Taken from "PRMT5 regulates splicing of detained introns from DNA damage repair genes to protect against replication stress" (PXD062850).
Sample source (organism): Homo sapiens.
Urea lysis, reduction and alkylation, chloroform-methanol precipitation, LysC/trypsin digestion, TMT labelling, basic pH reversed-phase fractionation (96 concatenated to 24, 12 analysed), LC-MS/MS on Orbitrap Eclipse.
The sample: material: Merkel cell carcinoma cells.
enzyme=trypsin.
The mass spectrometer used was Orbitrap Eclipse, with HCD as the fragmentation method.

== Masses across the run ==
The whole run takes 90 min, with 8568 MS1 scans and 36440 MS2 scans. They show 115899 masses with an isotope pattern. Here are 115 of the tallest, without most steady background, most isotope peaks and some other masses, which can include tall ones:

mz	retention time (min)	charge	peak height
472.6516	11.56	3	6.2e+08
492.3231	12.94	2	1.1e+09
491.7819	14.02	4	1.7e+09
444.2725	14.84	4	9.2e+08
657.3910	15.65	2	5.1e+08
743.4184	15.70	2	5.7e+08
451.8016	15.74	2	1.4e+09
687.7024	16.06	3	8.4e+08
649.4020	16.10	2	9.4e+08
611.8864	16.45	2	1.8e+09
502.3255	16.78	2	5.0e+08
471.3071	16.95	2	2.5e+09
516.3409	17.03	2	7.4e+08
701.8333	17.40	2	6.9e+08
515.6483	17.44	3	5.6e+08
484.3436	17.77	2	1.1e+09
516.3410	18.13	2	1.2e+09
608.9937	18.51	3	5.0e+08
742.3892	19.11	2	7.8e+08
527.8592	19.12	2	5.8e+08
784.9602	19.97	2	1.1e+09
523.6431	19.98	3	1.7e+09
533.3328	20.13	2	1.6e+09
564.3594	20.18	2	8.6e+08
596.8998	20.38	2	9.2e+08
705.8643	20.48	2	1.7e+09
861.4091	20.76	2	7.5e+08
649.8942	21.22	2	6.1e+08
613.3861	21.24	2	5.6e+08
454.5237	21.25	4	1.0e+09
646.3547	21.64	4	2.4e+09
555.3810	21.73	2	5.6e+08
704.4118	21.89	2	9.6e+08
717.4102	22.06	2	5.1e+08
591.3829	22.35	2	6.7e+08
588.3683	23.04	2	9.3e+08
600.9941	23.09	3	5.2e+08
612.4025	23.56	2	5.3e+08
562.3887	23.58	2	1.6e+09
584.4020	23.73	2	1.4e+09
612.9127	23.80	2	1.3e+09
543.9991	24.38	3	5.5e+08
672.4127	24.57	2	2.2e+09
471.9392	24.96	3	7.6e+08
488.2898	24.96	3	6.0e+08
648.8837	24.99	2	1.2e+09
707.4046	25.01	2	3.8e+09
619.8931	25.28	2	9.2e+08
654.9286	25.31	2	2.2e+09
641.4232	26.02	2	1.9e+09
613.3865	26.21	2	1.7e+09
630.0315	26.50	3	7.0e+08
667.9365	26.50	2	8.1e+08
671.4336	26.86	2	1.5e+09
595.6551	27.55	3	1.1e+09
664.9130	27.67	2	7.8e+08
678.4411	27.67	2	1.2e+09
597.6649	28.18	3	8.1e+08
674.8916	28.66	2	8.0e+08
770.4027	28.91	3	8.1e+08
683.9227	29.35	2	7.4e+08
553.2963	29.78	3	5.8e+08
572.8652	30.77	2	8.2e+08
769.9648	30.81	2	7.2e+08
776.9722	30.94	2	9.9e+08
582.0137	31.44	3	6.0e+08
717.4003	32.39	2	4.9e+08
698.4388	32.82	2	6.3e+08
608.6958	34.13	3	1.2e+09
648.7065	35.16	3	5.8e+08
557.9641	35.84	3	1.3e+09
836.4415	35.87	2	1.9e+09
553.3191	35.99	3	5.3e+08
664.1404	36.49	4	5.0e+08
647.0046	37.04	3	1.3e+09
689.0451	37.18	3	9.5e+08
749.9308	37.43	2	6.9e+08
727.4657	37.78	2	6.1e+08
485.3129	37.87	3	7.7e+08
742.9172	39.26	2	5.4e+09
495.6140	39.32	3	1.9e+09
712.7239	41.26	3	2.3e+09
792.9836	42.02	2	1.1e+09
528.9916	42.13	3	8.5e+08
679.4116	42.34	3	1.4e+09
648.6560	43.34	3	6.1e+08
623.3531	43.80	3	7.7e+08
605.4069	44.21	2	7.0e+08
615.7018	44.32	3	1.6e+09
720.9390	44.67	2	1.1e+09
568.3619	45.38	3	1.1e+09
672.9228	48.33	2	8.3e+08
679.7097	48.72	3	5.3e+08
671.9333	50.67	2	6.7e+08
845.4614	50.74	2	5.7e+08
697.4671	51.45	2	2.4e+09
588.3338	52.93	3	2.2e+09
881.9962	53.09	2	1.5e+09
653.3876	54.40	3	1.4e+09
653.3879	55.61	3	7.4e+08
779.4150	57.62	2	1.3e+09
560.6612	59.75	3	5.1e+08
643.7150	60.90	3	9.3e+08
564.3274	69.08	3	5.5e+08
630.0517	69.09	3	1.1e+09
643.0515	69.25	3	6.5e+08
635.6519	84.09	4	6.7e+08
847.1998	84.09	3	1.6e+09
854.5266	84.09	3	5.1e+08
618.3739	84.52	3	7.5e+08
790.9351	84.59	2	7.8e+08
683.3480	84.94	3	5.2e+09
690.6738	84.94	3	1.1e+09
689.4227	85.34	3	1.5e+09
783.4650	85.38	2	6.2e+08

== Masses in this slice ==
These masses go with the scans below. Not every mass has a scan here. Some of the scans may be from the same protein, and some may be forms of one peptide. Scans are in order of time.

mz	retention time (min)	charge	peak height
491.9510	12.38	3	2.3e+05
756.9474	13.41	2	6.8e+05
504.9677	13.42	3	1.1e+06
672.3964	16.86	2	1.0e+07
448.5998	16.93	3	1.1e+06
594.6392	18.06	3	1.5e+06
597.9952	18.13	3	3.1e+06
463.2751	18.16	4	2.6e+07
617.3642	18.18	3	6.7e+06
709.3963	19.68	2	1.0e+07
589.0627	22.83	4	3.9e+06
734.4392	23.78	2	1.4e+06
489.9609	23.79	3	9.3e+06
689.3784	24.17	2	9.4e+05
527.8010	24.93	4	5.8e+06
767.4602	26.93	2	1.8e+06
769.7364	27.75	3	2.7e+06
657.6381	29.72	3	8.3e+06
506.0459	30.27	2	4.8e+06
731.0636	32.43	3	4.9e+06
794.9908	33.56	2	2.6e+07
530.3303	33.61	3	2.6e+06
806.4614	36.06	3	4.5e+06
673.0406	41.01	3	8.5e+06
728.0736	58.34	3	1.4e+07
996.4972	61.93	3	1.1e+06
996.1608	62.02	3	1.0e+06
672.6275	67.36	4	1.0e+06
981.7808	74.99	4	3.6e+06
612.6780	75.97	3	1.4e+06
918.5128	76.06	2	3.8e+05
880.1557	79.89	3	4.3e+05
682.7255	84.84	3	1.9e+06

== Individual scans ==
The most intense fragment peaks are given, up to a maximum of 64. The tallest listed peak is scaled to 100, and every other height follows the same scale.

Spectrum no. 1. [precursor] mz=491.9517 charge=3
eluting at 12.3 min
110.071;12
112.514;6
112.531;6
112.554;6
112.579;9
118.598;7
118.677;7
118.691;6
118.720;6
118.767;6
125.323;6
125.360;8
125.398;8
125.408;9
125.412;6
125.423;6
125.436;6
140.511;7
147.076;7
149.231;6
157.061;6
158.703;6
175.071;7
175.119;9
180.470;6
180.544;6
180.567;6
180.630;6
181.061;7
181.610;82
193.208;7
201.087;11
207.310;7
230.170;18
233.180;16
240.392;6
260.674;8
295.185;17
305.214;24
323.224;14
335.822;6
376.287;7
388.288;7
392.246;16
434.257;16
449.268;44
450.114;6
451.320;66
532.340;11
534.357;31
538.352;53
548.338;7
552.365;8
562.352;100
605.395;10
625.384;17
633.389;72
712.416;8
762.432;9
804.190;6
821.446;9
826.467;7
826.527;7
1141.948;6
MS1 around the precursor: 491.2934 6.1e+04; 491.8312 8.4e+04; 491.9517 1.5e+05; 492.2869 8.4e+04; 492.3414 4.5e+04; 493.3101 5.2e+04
Candidates, best first:
1. (tmtpro)-SGLAESSSK(tmtpro) (high, 99%)
Peak labels: internal-SS-CO at 147.076, internal-SS-H2O at 157.061, internal-SS at 175.071, internal-AE at 201.087, y2-H2O 2+ at 260.674, intact tag at 305.214, b1 at 392.246, b2 at 449.268, y1 at 451.320, a3 at 534.357, y2 at 538.352, b3 at 562.352, a4 at 605.395, y3 at 625.384, b4 at 633.389, y4 at 712.416, b5 at 762.432

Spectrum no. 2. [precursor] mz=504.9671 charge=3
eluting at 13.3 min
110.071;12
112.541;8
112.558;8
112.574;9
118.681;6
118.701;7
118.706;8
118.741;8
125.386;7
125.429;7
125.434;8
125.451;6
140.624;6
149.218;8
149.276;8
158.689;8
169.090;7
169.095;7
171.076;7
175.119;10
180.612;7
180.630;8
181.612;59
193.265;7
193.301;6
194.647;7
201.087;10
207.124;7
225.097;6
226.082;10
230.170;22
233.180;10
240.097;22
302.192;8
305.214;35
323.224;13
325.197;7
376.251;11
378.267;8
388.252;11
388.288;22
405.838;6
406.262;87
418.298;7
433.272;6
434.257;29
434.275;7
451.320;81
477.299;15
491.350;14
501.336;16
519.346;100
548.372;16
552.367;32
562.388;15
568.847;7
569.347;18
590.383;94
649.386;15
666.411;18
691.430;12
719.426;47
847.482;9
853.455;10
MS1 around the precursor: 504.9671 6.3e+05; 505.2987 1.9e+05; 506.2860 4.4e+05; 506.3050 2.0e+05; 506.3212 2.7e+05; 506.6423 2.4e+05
Candidates, best first:
1. (tmtpro)-TLAEQNTK(tmtpro) (fairly high, 95%)
Peak labels: internal-AE at 201.087, intact tag at 305.214, y3-NH3 2+ at 325.197, a1 at 378.267, b1 at 406.262, y1 at 451.320, a2 at 491.350, b2-H2O at 501.336, b2 at 519.346, y2 at 552.367, a3 at 562.388, b3 at 590.383, y3-NH3 at 649.386, y3 at 666.411, a4 at 691.430, b4 at 719.426, b5 at 847.482

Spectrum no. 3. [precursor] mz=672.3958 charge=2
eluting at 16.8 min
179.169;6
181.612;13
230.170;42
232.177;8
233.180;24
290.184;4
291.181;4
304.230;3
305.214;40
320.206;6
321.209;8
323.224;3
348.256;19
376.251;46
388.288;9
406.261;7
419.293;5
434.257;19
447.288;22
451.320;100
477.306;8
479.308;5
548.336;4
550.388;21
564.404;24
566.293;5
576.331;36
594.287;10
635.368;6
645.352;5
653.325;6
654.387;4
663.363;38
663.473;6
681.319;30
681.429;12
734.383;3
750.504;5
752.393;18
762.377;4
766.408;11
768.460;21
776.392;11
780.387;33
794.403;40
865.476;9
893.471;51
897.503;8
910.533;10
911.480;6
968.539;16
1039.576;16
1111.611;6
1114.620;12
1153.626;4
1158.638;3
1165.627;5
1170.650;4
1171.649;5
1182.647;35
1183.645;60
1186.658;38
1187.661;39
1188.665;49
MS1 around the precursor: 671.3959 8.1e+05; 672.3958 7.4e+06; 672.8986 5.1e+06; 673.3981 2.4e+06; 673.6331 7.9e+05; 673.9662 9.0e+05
Candidates, best first:
1. (tmtpro)-AAESMVK(tmtpro) (high, 99%)
Peak labels: intact tag at 305.214, a1 at 348.256, b1 at 376.251, a2 at 419.293, b2 at 447.288, y1 at 451.320, a3 at 548.336, y2 at 550.388, b3 at 576.331, a4 at 635.368, b4-H2O at 645.352, b4 at 663.363, y3 at 681.429, a5 at 766.408, y4 at 768.460, b5-H2O at 776.392, b5 at 794.403, a6 at 865.476, b6 at 893.471, y5 at 897.503, y6 at 968.539

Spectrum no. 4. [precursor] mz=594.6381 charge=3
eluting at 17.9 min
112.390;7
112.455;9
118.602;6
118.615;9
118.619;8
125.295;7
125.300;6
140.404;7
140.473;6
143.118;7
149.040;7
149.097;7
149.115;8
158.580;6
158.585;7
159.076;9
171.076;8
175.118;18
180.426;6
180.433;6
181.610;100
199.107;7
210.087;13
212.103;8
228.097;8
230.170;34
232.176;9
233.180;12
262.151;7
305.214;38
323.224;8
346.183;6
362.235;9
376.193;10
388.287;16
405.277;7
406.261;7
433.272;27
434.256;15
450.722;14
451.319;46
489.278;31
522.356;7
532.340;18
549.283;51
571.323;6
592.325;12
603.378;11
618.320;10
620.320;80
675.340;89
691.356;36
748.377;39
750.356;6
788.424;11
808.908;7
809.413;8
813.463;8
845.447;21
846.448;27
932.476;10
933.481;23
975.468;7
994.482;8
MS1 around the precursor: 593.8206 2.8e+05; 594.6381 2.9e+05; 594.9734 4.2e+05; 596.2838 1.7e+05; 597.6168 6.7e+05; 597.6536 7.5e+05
Candidates, best first:
1. (tmtpro)-EDAAGTSGLGELNSR selected as M+1 (high, 99%)
Peak labels: internal-GT at 159.076, y1 at 175.118, y2 at 262.151, intact tag at 305.214, y3 at 376.193, a1 at 406.261, b1 at 434.256, y4 at 489.278, b2 at 549.283, a3 at 592.325, y5 at 618.320, b3 at 620.320, y6 at 675.340, b4 at 691.356, b5 at 748.377, y7 at 788.424, y8 at 845.447, y8 isotope at 846.448, y9 at 932.476, y9 isotope at 933.481, b8-H2O at 975.468

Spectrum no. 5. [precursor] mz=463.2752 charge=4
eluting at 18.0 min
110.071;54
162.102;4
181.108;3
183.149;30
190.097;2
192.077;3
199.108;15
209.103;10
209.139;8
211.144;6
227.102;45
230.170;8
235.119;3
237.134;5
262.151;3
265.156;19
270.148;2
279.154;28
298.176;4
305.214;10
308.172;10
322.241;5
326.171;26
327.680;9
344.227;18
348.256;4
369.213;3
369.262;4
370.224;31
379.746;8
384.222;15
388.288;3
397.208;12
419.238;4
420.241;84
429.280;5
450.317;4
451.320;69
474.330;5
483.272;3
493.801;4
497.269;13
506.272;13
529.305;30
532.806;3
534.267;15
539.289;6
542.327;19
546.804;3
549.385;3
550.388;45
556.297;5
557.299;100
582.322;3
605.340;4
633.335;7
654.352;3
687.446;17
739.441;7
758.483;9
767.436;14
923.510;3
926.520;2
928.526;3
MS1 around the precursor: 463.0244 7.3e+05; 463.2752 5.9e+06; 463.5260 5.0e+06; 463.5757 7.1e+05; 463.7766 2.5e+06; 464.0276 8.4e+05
Candidates, best first:
1. (tmtpro)-DHPLPEVAHVK(tmtpro) (high, 99%)
Peak labels: H immonium at 110.071, internal-AH-CO at 181.108, internal-PL-CO at 183.149, internal-PE-CO at 199.108, internal-AH at 209.103, internal-HV-CO at 209.139, internal-PL at 211.144, internal-PE at 227.102, internal-HP at 235.119, internal-HV at 237.134, b2-H2O 2+ at 270.148, b2 2+ at 279.154, intact tag at 305.214, internal-VAH at 308.172, internal-PEV at 326.171, b3 2+ at 327.680, y3 2+ at 344.227, y4 2+ at 379.746, b4 2+ at 384.222, internal-PEVA at 397.208, b1 at 420.241, y5 2+ at 429.280, y1 at 451.320, y6 2+ at 493.801, b6 2+ at 497.269, a2 at 529.305, internal-PEVAH at 534.267, b2-H2O at 539.289, y7 2+ at 542.327, b7 2+ at 546.804, y2 at 550.388, b2 at 557.299, b8 2+ at 582.322, internal-PEVAHV at 633.335, b3 at 654.352, y3 at 687.446, a4 at 739.441, y4 at 758.483, b4 at 767.436

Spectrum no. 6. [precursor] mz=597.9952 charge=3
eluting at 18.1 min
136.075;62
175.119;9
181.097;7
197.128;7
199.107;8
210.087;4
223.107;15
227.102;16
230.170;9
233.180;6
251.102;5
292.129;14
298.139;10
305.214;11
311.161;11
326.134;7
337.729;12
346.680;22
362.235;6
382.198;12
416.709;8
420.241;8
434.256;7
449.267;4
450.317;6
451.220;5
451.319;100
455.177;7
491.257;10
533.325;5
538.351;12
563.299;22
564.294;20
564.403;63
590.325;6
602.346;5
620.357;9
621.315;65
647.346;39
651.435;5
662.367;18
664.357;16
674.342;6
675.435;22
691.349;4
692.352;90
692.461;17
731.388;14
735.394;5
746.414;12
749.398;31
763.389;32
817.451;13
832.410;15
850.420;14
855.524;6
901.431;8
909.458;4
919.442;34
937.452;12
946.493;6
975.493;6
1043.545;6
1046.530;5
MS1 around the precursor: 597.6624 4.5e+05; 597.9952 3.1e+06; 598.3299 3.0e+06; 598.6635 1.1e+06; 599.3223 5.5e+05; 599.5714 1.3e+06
Candidates, best first:
1. (tmtpro)-GSDGAASSYQLK(tmtpro) (high, 99%)
Peak labels: Y immonium at 136.075, internal-SY-CO at 223.107, internal-SY at 251.102, internal-YQ at 292.129, intact tag at 305.214, b1 at 362.235, b2 at 449.267, y1 at 451.319, b3 at 564.294, y2 at 564.403, b4 at 621.315, a5 at 664.357, b5-H2O at 674.342, y3-NH3 at 675.435, b5 at 692.352, y3 at 692.461, a6 at 735.394, b6 at 763.389, b7-H2O at 832.410, b7 at 850.420, y4 at 855.524, a8 at 909.458, b8-H2O at 919.442, b8 at 937.452

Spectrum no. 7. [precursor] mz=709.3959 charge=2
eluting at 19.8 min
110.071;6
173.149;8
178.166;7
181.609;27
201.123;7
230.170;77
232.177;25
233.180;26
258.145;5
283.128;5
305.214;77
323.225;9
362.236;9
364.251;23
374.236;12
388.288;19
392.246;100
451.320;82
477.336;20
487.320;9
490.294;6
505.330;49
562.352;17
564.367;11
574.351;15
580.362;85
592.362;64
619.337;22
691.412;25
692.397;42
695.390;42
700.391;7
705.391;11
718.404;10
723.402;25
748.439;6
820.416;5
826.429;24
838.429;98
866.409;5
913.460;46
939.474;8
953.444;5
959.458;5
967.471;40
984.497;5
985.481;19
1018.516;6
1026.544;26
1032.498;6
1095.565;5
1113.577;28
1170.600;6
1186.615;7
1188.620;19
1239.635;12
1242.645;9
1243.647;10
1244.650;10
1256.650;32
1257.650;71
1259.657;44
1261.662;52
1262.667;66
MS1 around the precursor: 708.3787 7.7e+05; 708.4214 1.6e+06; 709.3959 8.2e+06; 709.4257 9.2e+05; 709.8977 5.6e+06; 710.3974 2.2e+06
Candidates, best first:
1. (tmtpro)-SLSMDEK(tmtpro) (high, 99%)
Peak labels: internal-LS at 201.123, intact tag at 305.214, a1 at 364.251, b1 at 392.246, y1 at 451.320, a2 at 477.336, b2-H2O at 487.320, b2 at 505.330, y2-H2O at 562.352, a3 at 564.367, b3-H2O at 574.351, y2 at 580.362, b3 at 592.362, y3 at 695.390, prec-H2O 2+ at 700.391, b4-H2O at 705.391, b4 at 723.402, b5-H2O at 820.416, y4 at 826.429, b5 at 838.429, y5 at 913.460, a6 at 939.474, b6 at 967.471, y6 at 1026.544

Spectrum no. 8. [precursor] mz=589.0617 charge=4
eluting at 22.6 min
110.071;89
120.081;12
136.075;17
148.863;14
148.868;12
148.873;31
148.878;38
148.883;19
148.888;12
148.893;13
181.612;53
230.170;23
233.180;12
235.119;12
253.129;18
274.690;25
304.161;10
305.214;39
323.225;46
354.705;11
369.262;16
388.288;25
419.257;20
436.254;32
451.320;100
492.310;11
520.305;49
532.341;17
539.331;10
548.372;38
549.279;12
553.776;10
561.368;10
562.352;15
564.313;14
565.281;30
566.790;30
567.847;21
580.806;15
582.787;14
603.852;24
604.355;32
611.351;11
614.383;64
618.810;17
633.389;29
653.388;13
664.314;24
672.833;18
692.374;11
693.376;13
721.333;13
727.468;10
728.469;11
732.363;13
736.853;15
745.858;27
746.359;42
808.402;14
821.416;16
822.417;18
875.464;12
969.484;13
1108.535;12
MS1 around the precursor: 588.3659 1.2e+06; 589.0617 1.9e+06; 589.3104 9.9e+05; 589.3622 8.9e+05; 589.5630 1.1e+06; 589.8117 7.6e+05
Candidates, best first:
1. (tmtpro)-MQQEFHGPTEHIYK(tmtpro) (high, 99%)
Peak labels: H immonium at 110.071, F immonium at 120.081, Y immonium at 136.075, intact tag at 305.214, b1 at 436.254, y1 at 451.320, b2 at 564.313, y2 at 614.383, b3 at 692.374, y9 2+ at 693.376, y3 at 727.468, b4 at 821.416

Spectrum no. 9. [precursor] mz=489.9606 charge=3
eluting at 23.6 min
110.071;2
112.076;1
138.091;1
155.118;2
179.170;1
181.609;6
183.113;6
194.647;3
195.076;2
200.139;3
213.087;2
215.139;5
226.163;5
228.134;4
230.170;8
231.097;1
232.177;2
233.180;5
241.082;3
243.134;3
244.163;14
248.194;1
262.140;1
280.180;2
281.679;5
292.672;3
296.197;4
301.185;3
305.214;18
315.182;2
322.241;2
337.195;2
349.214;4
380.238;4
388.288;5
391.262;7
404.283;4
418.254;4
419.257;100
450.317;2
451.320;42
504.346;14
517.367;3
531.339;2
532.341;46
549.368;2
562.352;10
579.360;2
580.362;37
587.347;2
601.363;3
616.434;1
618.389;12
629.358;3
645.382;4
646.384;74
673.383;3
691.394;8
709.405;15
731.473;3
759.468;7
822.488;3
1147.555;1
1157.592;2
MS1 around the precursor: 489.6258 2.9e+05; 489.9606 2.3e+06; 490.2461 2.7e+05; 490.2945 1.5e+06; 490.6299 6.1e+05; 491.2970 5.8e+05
Candidates, best first:
1. (tmtpro)-NLNLEEK(tmtpro) (high, 99%)
Peak labels: internal-LN-CO at 200.139, internal-LE-CO at 215.139, y1 2+ at 226.163, internal-LN at 228.134, internal-LE at 243.134, y2-H2O 2+ at 281.679, intact tag at 305.214, a1 at 391.262, b1 at 419.257, y1 at 451.320, a2 at 504.346, b2 at 532.341, y2-H2O at 562.352, y2 at 580.362, a3 at 618.389, b3-NH3 at 629.358, b3 at 646.384, y3-H2O at 691.394, y3 at 709.405, a4 at 731.473, b4 at 759.468, y4 at 822.488

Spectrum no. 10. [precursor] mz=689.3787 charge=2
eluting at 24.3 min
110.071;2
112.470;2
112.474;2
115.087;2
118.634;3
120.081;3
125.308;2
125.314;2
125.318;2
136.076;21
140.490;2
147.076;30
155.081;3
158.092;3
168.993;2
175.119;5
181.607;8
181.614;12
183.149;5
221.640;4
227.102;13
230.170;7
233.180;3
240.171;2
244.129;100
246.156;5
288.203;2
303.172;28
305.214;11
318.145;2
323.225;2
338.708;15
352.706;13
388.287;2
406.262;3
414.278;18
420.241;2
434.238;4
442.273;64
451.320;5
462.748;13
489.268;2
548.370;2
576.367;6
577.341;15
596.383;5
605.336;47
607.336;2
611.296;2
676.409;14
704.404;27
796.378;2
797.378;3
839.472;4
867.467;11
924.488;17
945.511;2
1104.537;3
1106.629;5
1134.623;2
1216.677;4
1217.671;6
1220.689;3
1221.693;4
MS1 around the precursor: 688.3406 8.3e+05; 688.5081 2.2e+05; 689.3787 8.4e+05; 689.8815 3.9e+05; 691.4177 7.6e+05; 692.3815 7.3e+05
Candidates, best first:
1. (tmtpro)-HYVYGPLPQ (high, 99%)
Peak labels: H immonium at 110.071, Y immonium at 136.076, y1 at 147.076, internal-GP at 155.081, y2-NH3 at 227.102, y2 at 244.129, intact tag at 305.214, internal-YGP at 318.145, a1 at 414.278, b4 2+ at 434.238, b1 at 442.273, b5 2+ at 462.748, a2 at 577.341, b2 at 605.336, b8-H2O 2+ at 607.336, a3 at 676.409, b3 at 704.404, a4 at 839.472, b4 at 867.467, b5 at 924.488, a7 at 1106.629, b7 at 1134.623

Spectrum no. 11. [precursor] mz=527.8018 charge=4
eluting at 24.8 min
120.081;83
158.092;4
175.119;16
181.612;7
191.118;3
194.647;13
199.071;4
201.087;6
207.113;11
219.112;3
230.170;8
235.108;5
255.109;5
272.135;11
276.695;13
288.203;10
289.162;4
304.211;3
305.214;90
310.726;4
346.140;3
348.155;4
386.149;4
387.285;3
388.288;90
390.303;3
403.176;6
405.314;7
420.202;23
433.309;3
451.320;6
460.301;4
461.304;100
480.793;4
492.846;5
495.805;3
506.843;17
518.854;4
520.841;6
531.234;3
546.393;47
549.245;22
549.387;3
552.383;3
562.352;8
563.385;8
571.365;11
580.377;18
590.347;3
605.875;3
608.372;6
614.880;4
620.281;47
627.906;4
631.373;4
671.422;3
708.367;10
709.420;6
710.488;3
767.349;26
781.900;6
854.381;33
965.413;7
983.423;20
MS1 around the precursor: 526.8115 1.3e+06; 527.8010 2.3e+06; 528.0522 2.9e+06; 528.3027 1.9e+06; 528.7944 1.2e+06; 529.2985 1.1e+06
Candidates, best first:
1. IK(tmtpro)FK(tmtpro)ESFAEMNR (high, 99%)
Peak labels: F immonium at 120.081, y1-NH3 at 158.092, y1 at 175.119, internal-FA-CO at 191.118, internal-AE at 201.087, internal-SF-CO at 207.113, internal-FA at 219.112, internal-SF at 235.108, y2-NH3 at 272.135, y2 at 289.162, intact tag at 305.214, internal-FAE at 348.155, y3-NH3 at 403.176, y3 at 420.202, y4-H2O at 531.234, b2 at 546.393, y4 at 549.245, internal-K(tmtpro)F-CO at 552.383, internal-K(tmtpro)E at 562.352, b4 2+ at 563.385, internal-K(tmtpro)F at 580.377, y5 at 620.281, b5 2+ at 627.906, b6 2+ at 671.422, y9 2+ at 708.367, internal-FK(tmtpro)E at 709.420, y6 at 767.349, y10 2+ at 781.900, y7 at 854.381, y8-H2O at 965.413, y8 at 983.423

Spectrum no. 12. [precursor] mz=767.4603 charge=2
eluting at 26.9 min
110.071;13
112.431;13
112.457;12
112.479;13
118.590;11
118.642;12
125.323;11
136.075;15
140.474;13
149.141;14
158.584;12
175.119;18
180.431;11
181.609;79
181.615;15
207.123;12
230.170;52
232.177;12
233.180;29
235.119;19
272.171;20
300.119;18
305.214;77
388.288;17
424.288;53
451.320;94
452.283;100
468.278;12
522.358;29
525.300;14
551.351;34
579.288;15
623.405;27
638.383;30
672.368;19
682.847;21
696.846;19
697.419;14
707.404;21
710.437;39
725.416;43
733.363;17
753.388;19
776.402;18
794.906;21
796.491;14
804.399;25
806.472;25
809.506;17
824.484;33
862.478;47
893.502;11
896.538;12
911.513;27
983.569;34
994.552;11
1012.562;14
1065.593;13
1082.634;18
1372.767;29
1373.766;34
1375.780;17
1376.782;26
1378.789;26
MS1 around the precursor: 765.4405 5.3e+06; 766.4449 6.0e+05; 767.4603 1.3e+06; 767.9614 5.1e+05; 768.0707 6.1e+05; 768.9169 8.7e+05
Candidates, best first:
1. (tmtpro)-FVSSVSTAK(tmtpro) (high, 99%)
Peak labels: intact tag at 305.214, a1 at 424.288, y1 at 451.320, b1 at 452.283, y2 at 522.358, b2 at 551.351, y3 at 623.405, b3 at 638.383, a4 at 697.419, b4-H2O at 707.404, y4 at 710.437, b4 at 725.416, a5 at 796.491, b5-H2O at 806.472, y5 at 809.506, b5 at 824.484, b6-H2O at 893.502, y6 at 896.538, b6 at 911.513, y7 at 983.569, b7-H2O at 994.552, b7 at 1012.562, b8-H2O at 1065.593, y8 at 1082.634

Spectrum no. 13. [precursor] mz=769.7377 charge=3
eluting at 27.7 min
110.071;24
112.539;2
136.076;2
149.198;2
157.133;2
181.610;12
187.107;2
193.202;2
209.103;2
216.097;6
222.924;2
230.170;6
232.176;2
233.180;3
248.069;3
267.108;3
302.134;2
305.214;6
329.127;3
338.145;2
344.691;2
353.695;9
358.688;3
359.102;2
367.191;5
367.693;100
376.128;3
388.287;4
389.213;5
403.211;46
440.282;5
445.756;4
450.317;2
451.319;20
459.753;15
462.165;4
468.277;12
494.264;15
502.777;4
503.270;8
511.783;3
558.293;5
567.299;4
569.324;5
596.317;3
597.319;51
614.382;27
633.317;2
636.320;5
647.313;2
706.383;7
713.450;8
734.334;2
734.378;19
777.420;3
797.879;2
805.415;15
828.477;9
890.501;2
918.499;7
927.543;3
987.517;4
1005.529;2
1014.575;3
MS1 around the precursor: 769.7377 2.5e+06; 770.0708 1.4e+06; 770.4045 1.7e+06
Candidates, best first:
1. (tmtpro)-YEHALSQC(cam)SVDVYK(tmtpro) (high, 99%)
Peak labels: H immonium at 110.071, Y immonium at 136.076, internal-SV at 187.107, internal-HA at 209.103, internal-SQ at 216.097, internal-C(cam)S at 248.069, internal-EH at 267.108, internal-SVD at 302.134, intact tag at 305.214, internal-EHA at 338.145, b3-H2O 2+ at 358.688, b3 2+ at 367.693, internal-SQC(cam) at 376.128, b4 2+ at 403.211, a1 at 440.282, y1 at 451.319, b5 2+ at 459.753, internal-C(cam)SVD at 462.165, b1 at 468.277, b6-H2O 2+ at 494.264, b6 2+ at 503.270, b7-H2O 2+ at 558.293, b7 2+ at 567.299, a2 at 569.324, b2 at 597.319, y2 at 614.382, b8 2+ at 647.313, a3 at 706.383, y3 at 713.450, b3 at 734.378, a4 at 777.420, b11 2+ at 797.879, b4 at 805.415, y4 at 828.477, a5 at 890.501, b5 at 918.499, y5 at 927.543, b6-H2O at 987.517, b6 at 1005.529, y6 at 1014.575

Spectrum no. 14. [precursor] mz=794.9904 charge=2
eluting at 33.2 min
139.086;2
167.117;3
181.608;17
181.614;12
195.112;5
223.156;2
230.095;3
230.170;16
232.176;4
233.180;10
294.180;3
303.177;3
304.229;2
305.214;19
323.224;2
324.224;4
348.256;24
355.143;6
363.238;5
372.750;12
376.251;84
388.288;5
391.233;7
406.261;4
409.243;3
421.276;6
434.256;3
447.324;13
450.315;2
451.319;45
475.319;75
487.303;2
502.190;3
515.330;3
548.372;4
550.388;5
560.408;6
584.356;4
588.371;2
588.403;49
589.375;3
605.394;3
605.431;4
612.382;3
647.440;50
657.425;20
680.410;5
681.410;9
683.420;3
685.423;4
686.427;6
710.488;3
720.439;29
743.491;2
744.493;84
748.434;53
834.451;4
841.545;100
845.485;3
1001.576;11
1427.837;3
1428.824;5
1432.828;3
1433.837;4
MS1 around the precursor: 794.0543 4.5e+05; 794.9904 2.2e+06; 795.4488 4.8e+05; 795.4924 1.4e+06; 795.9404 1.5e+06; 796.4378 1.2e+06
Candidates, best first:
1. (tmtpro)-AVLC(cam)PPPVK(tmtpro) (high, 99%)
Peak labels: internal-PP-CO at 167.117, internal-PP at 195.112, internal-PPV at 294.180, intact tag at 305.214, a1 at 348.256, internal-C(cam)PP at 355.143, y4 2+ at 372.750, b1 at 376.251, internal-PPPV at 391.233, y5 2+ at 421.276, a2 at 447.324, y1 at 451.319, b2 at 475.319, y2 at 550.388, a3 at 560.408, b3 at 588.403, y3 at 647.440, a4 at 720.439, y4 at 744.493, b4 at 748.434, y5 at 841.545, b5 at 845.485, y6 at 1001.576

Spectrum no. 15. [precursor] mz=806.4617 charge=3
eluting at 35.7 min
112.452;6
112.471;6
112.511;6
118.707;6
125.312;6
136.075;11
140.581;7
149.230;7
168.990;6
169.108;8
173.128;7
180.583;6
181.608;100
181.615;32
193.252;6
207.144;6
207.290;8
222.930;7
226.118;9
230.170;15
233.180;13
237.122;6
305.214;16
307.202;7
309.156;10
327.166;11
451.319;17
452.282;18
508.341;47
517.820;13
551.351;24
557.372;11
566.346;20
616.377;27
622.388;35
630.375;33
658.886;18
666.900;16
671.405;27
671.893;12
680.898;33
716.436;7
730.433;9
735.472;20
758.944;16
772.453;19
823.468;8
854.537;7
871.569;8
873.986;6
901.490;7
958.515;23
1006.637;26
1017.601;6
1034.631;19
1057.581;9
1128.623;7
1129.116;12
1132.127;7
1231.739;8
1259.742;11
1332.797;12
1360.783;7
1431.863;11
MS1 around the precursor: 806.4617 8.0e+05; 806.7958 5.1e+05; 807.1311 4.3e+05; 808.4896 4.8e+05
Candidates, best first:
1. (tmtpro)-LRPLSYPQTVGETYGK(tmtpro) (high, 99%)
Peak labels: Y immonium at 136.075, internal-PQ at 226.118, intact tag at 305.214, internal-PQT-H2O at 309.156, internal-PQT at 327.166, y1 at 451.319, y2 at 508.341, b6 2+ at 517.820, b2-NH3 at 557.372, b7 2+ at 566.346, b8 2+ at 630.375, y3 at 671.405, b9-H2O 2+ at 671.893, b9 2+ at 680.898, b10 2+ at 730.433, b11 2+ at 758.944, y4 at 772.453, b12 2+ at 823.468, b5-NH3 at 854.537, b5 at 871.569, b13 2+ at 873.986, y5 at 901.490, y6 at 958.515, a6 at 1006.637, b6-NH3 at 1017.601, b6 at 1034.631, y7 at 1057.581, b8 at 1259.742, a9 at 1332.797, b9 at 1360.783

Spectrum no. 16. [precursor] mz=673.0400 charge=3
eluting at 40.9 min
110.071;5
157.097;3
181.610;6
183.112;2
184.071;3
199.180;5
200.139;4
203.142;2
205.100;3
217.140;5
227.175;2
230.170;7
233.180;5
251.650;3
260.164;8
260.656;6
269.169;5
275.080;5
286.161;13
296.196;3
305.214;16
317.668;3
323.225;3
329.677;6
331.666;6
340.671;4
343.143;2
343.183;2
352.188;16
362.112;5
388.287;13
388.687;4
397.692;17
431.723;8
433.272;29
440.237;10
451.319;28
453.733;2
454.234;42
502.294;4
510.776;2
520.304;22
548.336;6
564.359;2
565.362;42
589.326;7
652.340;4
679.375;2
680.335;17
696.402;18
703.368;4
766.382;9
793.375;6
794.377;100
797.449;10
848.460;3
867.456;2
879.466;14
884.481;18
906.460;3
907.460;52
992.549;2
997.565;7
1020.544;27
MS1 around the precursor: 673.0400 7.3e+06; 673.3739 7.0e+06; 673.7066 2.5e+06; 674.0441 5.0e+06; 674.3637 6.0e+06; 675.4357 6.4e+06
Candidates, best first:
1. (tmtpro)-QSC(cam)NILISTMNK(tmtpro) (high, 99%)
Peak labels: internal-IL-CO at 199.180, internal-IL at 227.175, internal-C(cam)N at 275.080, intact tag at 305.214, internal-SC(cam)N at 362.112, b1 at 433.272, y1 at 451.319, b2-H2O at 502.294, b2 at 520.304, y2-NH3 at 548.336, y2 at 565.362, a3 at 652.340, y3-NH3 at 679.375, b3 at 680.335, y3 at 696.402, a4 at 766.382, b4 at 794.377, y4 at 797.449, y5-NH3 at 867.456, a5 at 879.466, y5 at 884.481, b5 at 907.460, a6 at 992.549, y6 at 997.565, b6 at 1020.544

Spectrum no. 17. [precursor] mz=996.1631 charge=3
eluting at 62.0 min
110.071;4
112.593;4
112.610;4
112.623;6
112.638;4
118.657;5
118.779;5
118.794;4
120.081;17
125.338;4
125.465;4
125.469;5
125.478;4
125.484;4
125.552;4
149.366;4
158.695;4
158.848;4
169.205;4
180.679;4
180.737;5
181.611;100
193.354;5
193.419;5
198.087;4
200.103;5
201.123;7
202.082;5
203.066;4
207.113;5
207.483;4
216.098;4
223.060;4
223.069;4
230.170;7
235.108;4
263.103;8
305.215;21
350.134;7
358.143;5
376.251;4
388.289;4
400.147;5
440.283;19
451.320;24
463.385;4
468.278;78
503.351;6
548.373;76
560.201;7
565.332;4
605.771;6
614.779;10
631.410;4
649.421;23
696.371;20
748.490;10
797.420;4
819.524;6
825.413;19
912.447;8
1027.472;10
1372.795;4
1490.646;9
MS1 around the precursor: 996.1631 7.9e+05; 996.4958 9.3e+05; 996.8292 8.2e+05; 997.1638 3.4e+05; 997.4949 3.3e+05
Candidates, best first:
1. (tmtpro)-YPMESDNSFDLFDSSQAVTPK(tmtpro) (high, 99%)
Peak labels: F immonium at 120.081, internal-SQ-H2O at 198.087, internal-QA at 200.103, internal-VT at 201.123, internal-NS at 202.082, internal-SD at 203.066, internal-SF-CO at 207.113, internal-SQ at 216.098, internal-SF at 235.108, internal-FD at 263.103, intact tag at 305.215, internal-SFD at 350.134, internal-PME at 358.143, a1 at 440.283, y1 at 451.320, b1 at 468.278, y2 at 548.373, internal-PMESD at 560.201, b2 at 565.332, y3-H2O at 631.410, y3 at 649.421, b3 at 696.371, y4 at 748.490, y12-H2O 2+ at 797.420, y5 at 819.524, b4 at 825.413, b5 at 912.447, b6 at 1027.472, b10 at 1490.646

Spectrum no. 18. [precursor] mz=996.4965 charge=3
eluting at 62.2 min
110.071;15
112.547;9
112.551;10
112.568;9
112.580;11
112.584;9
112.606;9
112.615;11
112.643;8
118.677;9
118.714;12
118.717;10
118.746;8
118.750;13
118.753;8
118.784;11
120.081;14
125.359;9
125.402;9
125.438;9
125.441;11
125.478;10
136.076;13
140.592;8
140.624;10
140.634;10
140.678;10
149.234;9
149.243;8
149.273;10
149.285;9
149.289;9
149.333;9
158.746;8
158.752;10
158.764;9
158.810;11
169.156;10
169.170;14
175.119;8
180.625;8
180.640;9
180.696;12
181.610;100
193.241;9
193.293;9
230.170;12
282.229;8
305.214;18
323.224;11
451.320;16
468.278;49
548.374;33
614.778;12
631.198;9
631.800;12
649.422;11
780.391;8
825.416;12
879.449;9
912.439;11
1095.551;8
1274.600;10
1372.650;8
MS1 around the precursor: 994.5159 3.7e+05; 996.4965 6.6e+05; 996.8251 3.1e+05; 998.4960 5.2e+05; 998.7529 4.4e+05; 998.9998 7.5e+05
Candidates, best first:
1. (tmtpro)-YPMESDNSFDLFDSSQAVTPK(tmtpro) selected as M+1 (fairly high, 90%)
Peak labels: F immonium at 120.081, Y immonium at 136.076, intact tag at 305.214, y1 at 451.320, b1 at 468.278, y2 at 548.374, y3 at 649.422, b4 at 825.416, b5 at 912.439

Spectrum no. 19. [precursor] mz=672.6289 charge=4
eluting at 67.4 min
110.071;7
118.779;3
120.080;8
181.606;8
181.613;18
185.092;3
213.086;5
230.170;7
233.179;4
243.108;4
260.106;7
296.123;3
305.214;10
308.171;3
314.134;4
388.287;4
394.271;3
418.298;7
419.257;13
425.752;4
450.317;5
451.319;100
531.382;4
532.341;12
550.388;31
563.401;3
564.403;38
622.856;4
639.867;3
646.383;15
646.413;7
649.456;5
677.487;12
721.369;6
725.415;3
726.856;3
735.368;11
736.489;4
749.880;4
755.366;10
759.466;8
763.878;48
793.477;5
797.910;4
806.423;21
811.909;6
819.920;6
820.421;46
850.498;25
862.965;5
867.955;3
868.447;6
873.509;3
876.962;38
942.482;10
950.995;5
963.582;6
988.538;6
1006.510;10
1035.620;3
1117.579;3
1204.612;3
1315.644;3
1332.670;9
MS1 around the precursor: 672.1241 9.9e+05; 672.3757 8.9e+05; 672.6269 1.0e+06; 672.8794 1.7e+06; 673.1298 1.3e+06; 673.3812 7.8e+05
Candidates, best first:
1. (tmtpro)-LIDFGIANQMQPDTTSVVK(tmtpro) selected as M+2 (high, 98%)
Peak labels: F immonium at 120.080, internal-PDT-H2O at 296.123, intact tag at 305.214, internal-PDT at 314.134, b1 at 418.298, y1 at 451.319, b2 at 531.382, y2 at 550.388, y9 2+ at 639.867, b3 at 646.413, y3 at 649.456, y4 at 736.489, b4 at 793.477, b5 at 850.498, b6 at 963.582

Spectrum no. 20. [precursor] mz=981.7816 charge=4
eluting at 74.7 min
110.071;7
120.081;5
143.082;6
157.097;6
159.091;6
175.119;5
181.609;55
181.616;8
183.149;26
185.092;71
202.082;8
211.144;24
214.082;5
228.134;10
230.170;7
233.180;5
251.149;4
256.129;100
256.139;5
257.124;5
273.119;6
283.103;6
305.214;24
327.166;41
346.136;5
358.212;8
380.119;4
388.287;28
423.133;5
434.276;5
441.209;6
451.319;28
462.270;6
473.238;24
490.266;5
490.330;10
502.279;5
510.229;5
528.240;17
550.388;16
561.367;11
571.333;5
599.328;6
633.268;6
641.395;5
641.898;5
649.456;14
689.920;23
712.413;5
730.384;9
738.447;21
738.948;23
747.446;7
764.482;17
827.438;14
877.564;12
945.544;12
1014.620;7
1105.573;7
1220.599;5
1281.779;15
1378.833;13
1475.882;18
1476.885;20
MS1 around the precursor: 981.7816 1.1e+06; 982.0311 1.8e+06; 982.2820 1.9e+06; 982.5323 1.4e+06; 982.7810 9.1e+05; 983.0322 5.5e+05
Candidates, best first:
1. (ac)-AAAANSGSSLPLFDC(cam)PTWAGK(tmtpro)PPPGLHLDVVK(tmtpro) (fairly high, 90%)
Peak labels: H immonium at 110.071, F immonium at 120.081, internal-AA at 143.082, a2 at 157.097, W immonium at 159.091, internal-LP-CO at 183.149, b2 at 185.092, internal-NS at 202.082, internal-LP at 211.144, a3 at 228.134, internal-LH at 251.149, b3 at 256.129, internal-AAN at 257.124, internal-ANS at 273.119, intact tag at 305.214, b4 at 327.166, internal-NSGS at 346.136, internal-PLF at 358.212, internal-FDC(cam) at 423.133, b5 at 441.209, y1 at 451.319, internal-PPPGL at 462.270, internal-PLFD at 473.238, internal-GK(tmtpro) at 490.330, internal-PPGLH at 502.279, b6-H2O at 510.229, b6 at 528.240, y2 at 550.388, internal-AGK(tmtpro) at 561.367, internal-PPPGLH at 599.328, internal-PLFDC(cam) at 633.268, y9 2+ at 641.395, y9 2+ isotope at 641.898, y3 at 649.456, y10 2+ at 689.920, y11 2+ at 738.447, y11 2+ isotope at 738.948, internal-WAGK(tmtpro) at 747.446, y4 at 764.482, y5 at 877.564, internal-PTWAGK(tmtpro) at 945.544, y6 at 1014.620, y9 at 1281.779, y10 at 1378.833, y11 at 1475.882, y11 isotope at 1476.885

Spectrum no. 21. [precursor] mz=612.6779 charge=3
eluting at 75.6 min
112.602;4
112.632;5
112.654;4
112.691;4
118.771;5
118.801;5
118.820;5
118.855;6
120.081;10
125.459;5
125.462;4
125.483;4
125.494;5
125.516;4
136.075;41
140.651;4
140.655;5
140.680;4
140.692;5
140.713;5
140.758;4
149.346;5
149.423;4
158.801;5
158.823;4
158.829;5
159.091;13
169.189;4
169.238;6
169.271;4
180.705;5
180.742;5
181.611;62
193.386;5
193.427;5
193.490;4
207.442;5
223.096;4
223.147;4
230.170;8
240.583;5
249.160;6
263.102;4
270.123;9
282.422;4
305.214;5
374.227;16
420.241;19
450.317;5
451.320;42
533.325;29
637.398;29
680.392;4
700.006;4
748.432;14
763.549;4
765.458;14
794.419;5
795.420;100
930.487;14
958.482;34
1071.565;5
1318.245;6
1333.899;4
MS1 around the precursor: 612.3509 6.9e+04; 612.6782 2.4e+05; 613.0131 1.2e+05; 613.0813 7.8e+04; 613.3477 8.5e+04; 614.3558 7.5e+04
Candidates, best first:
1. (tmtpro)-DIFDYIQWK(tmtpro) (high, 99%)
Peak labels: F immonium at 120.081, Y immonium at 136.075, W immonium at 159.091, internal-FD at 263.102, intact tag at 305.214, b1 at 420.241, y1 at 451.320, b2 at 533.325, y2 at 637.398, b3 at 680.392, y3-NH3 at 748.432, y3 at 765.458, b4 at 795.420, a5 at 930.487, b5 at 958.482, b6 at 1071.565

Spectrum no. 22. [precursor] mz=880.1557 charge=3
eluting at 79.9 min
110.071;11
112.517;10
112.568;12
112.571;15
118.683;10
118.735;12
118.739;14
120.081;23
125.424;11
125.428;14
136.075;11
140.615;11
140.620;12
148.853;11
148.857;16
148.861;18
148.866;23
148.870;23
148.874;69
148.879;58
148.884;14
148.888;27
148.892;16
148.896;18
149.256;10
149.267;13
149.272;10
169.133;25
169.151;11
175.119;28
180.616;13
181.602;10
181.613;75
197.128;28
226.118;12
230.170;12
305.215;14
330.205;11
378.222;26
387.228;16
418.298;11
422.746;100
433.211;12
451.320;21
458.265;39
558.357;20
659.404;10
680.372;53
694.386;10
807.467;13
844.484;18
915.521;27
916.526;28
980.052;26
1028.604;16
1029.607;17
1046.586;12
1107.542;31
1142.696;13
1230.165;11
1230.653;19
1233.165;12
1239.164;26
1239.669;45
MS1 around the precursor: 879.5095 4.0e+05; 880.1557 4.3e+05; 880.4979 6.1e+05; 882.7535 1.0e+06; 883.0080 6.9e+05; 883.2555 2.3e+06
Candidates, best first:
1. (tmtpro)-GANFLTQILLRPGASDLTGSFR (fairly high, 90%)
Peak labels: F immonium at 120.081, y1 at 175.119, intact tag at 305.215, y6 at 680.372, b4 at 694.386, b5 at 807.467, b16 2+ at 980.052, y19 2+ at 1046.586, y11 at 1107.542

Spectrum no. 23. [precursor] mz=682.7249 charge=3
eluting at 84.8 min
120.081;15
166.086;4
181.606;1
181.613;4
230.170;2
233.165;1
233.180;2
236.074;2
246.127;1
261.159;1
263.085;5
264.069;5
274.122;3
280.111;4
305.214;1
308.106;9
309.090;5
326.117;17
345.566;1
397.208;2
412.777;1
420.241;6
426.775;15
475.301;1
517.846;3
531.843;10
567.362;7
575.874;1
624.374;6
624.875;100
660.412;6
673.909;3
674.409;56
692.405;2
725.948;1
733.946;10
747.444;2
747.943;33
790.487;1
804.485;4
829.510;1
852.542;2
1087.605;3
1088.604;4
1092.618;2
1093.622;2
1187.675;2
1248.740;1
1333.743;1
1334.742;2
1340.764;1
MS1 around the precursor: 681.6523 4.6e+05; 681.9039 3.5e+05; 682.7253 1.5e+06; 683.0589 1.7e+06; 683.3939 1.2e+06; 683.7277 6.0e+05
Candidates, best first:
1. (tmtpro)-DK(tmtpro)PIADVFLIC(cam)F (high, 99%)
Peak labels: F immonium at 120.081, y1 at 166.086, internal-FL-CO at 233.165, internal-IC(cam)-CO at 246.127, internal-FL at 261.159, internal-IC(cam) at 274.122, intact tag at 305.214, y2-H2O at 308.106, y2 at 326.117, internal-PIAD at 397.208, b1 at 420.241, b2 2+ at 426.775, b3 2+ at 475.301, b4 2+ at 531.843, b5 2+ at 567.362, b6 2+ at 624.875, b7 2+ at 674.409, b8 2+ at 747.943, b9 2+ at 804.485, b2 at 852.542, b6 at 1248.740

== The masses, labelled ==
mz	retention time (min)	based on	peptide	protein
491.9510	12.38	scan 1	(tmtpro)-SGLAESSSK(tmtpro)	ZNF638
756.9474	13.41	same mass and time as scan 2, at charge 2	(tmtpro)-TLAEQNTK(tmtpro)	ZNF638
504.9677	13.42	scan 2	(tmtpro)-TLAEQNTK(tmtpro)	ZNF638
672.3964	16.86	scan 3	(tmtpro)-AAESMVK(tmtpro)	ZNF638
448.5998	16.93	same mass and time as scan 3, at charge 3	(tmtpro)-AAESMVK(tmtpro)	ZNF638
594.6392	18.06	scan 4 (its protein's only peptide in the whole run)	(tmtpro)-EDAAGTSGLGELNSR selected as M+1	GPATCH4 (rests on one peptide)
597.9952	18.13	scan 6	(tmtpro)-GSDGAASSYQLK(tmtpro)	DCTN1
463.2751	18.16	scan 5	(tmtpro)-DHPLPEVAHVK(tmtpro)	COX4I1
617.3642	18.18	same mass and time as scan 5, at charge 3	(tmtpro)-DHPLPEVAHVK(tmtpro)	COX4I1
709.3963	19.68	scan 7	(tmtpro)-SLSMDEK(tmtpro)	COX4I1
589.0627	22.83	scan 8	(tmtpro)-MQQEFHGPTEHIYK(tmtpro)	CDK5RAP2
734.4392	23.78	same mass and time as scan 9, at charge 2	(tmtpro)-NLNLEEK(tmtpro)	DCTN1
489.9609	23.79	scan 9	(tmtpro)-NLNLEEK(tmtpro)	DCTN1
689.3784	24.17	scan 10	(tmtpro)-HYVYGPLPQ	COX4I1
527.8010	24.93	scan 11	IK(tmtpro)FK(tmtpro)ESFAEMNR	COX4I1
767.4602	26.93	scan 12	(tmtpro)-FVSSVSTAK(tmtpro)	CDK5RAP2
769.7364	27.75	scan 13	(tmtpro)-YEHALSQC(cam)SVDVYK(tmtpro)	DCTN1
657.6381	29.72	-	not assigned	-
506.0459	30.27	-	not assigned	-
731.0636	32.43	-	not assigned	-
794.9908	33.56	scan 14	(tmtpro)-AVLC(cam)PPPVK(tmtpro)	RAC1 (or a close relative)
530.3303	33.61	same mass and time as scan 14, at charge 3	(tmtpro)-AVLC(cam)PPPVK(tmtpro)	RAC1 (or a close relative)
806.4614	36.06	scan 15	(tmtpro)-LRPLSYPQTVGETYGK(tmtpro)	RAC1
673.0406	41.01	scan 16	(tmtpro)-QSC(cam)NILISTMNK(tmtpro)	DCTN1
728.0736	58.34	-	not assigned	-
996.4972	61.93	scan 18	(tmtpro)-YPMESDNSFDLFDSSQAVTPK(tmtpro) selected as M+1	CDK5RAP2
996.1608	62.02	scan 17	(tmtpro)-YPMESDNSFDLFDSSQAVTPK(tmtpro)	CDK5RAP2
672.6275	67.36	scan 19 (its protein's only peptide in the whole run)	(tmtpro)-LIDFGIANQMQPDTTSVVK(tmtpro) selected as M+2	TTK (rests on one peptide)
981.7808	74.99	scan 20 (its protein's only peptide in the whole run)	(ac)-AAAANSGSSLPLFDC(cam)PTWAGK(tmtpro)PPPGLHLDVVK(tmtpro)	PPP1R8 (rests on one peptide)
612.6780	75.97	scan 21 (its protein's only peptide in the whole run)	(tmtpro)-DIFDYIQWK(tmtpro)	POLB (rests on one peptide)
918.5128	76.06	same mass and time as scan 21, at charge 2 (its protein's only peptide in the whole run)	(tmtpro)-DIFDYIQWK(tmtpro)	POLB (rests on one peptide)
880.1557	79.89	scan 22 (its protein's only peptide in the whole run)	(tmtpro)-GANFLTQILLRPGASDLTGSFR	DPM1 (rests on one peptide)
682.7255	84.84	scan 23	(tmtpro)-DK(tmtpro)PIADVFLIC(cam)F	RAC1

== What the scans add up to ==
- Scans 1, 2 and 3: 3 peptides of Zinc finger protein 638 (ZNF638, Q14966). These scans cover residues 952-958, 1447-1455 and 1509-1516 of its 1978 residues.
- Scans 5, 7, 10 and 11: 4 peptides of Cytochrome c oxidase subunit 4 isoform 1, mitochondrial (COX4I1, P13073). These scans cover residues 43-53, 72-78, 84-95 and 123-131 of its 169 residues.
- Scans 6, 9, 13 and 16: 4 peptides of Dynactin subunit 1 (DCTN1, Q14203). These scans cover residues 350-361, 447-453, 670-683 and 891-902 of its 1278 residues.
- Scans 8, 12, 17 and 18: 3 peptides of CDK5 regulatory subunit-associated protein 2 (CDK5RAP2, Q96SN8). These scans cover residues 88-101, 1659-1679 and 1779-1787 of its 1893 residues.
- Scans 14, 15 and 23: 3 peptides of Isoform B of Ras-related C3 botulinum toxin substrate 1 (RAC1, P63000-2). These scans cover residues 67-82, 90-101 and 194-202 of its 211 residues. 1 of the peptides could also come from a close relative.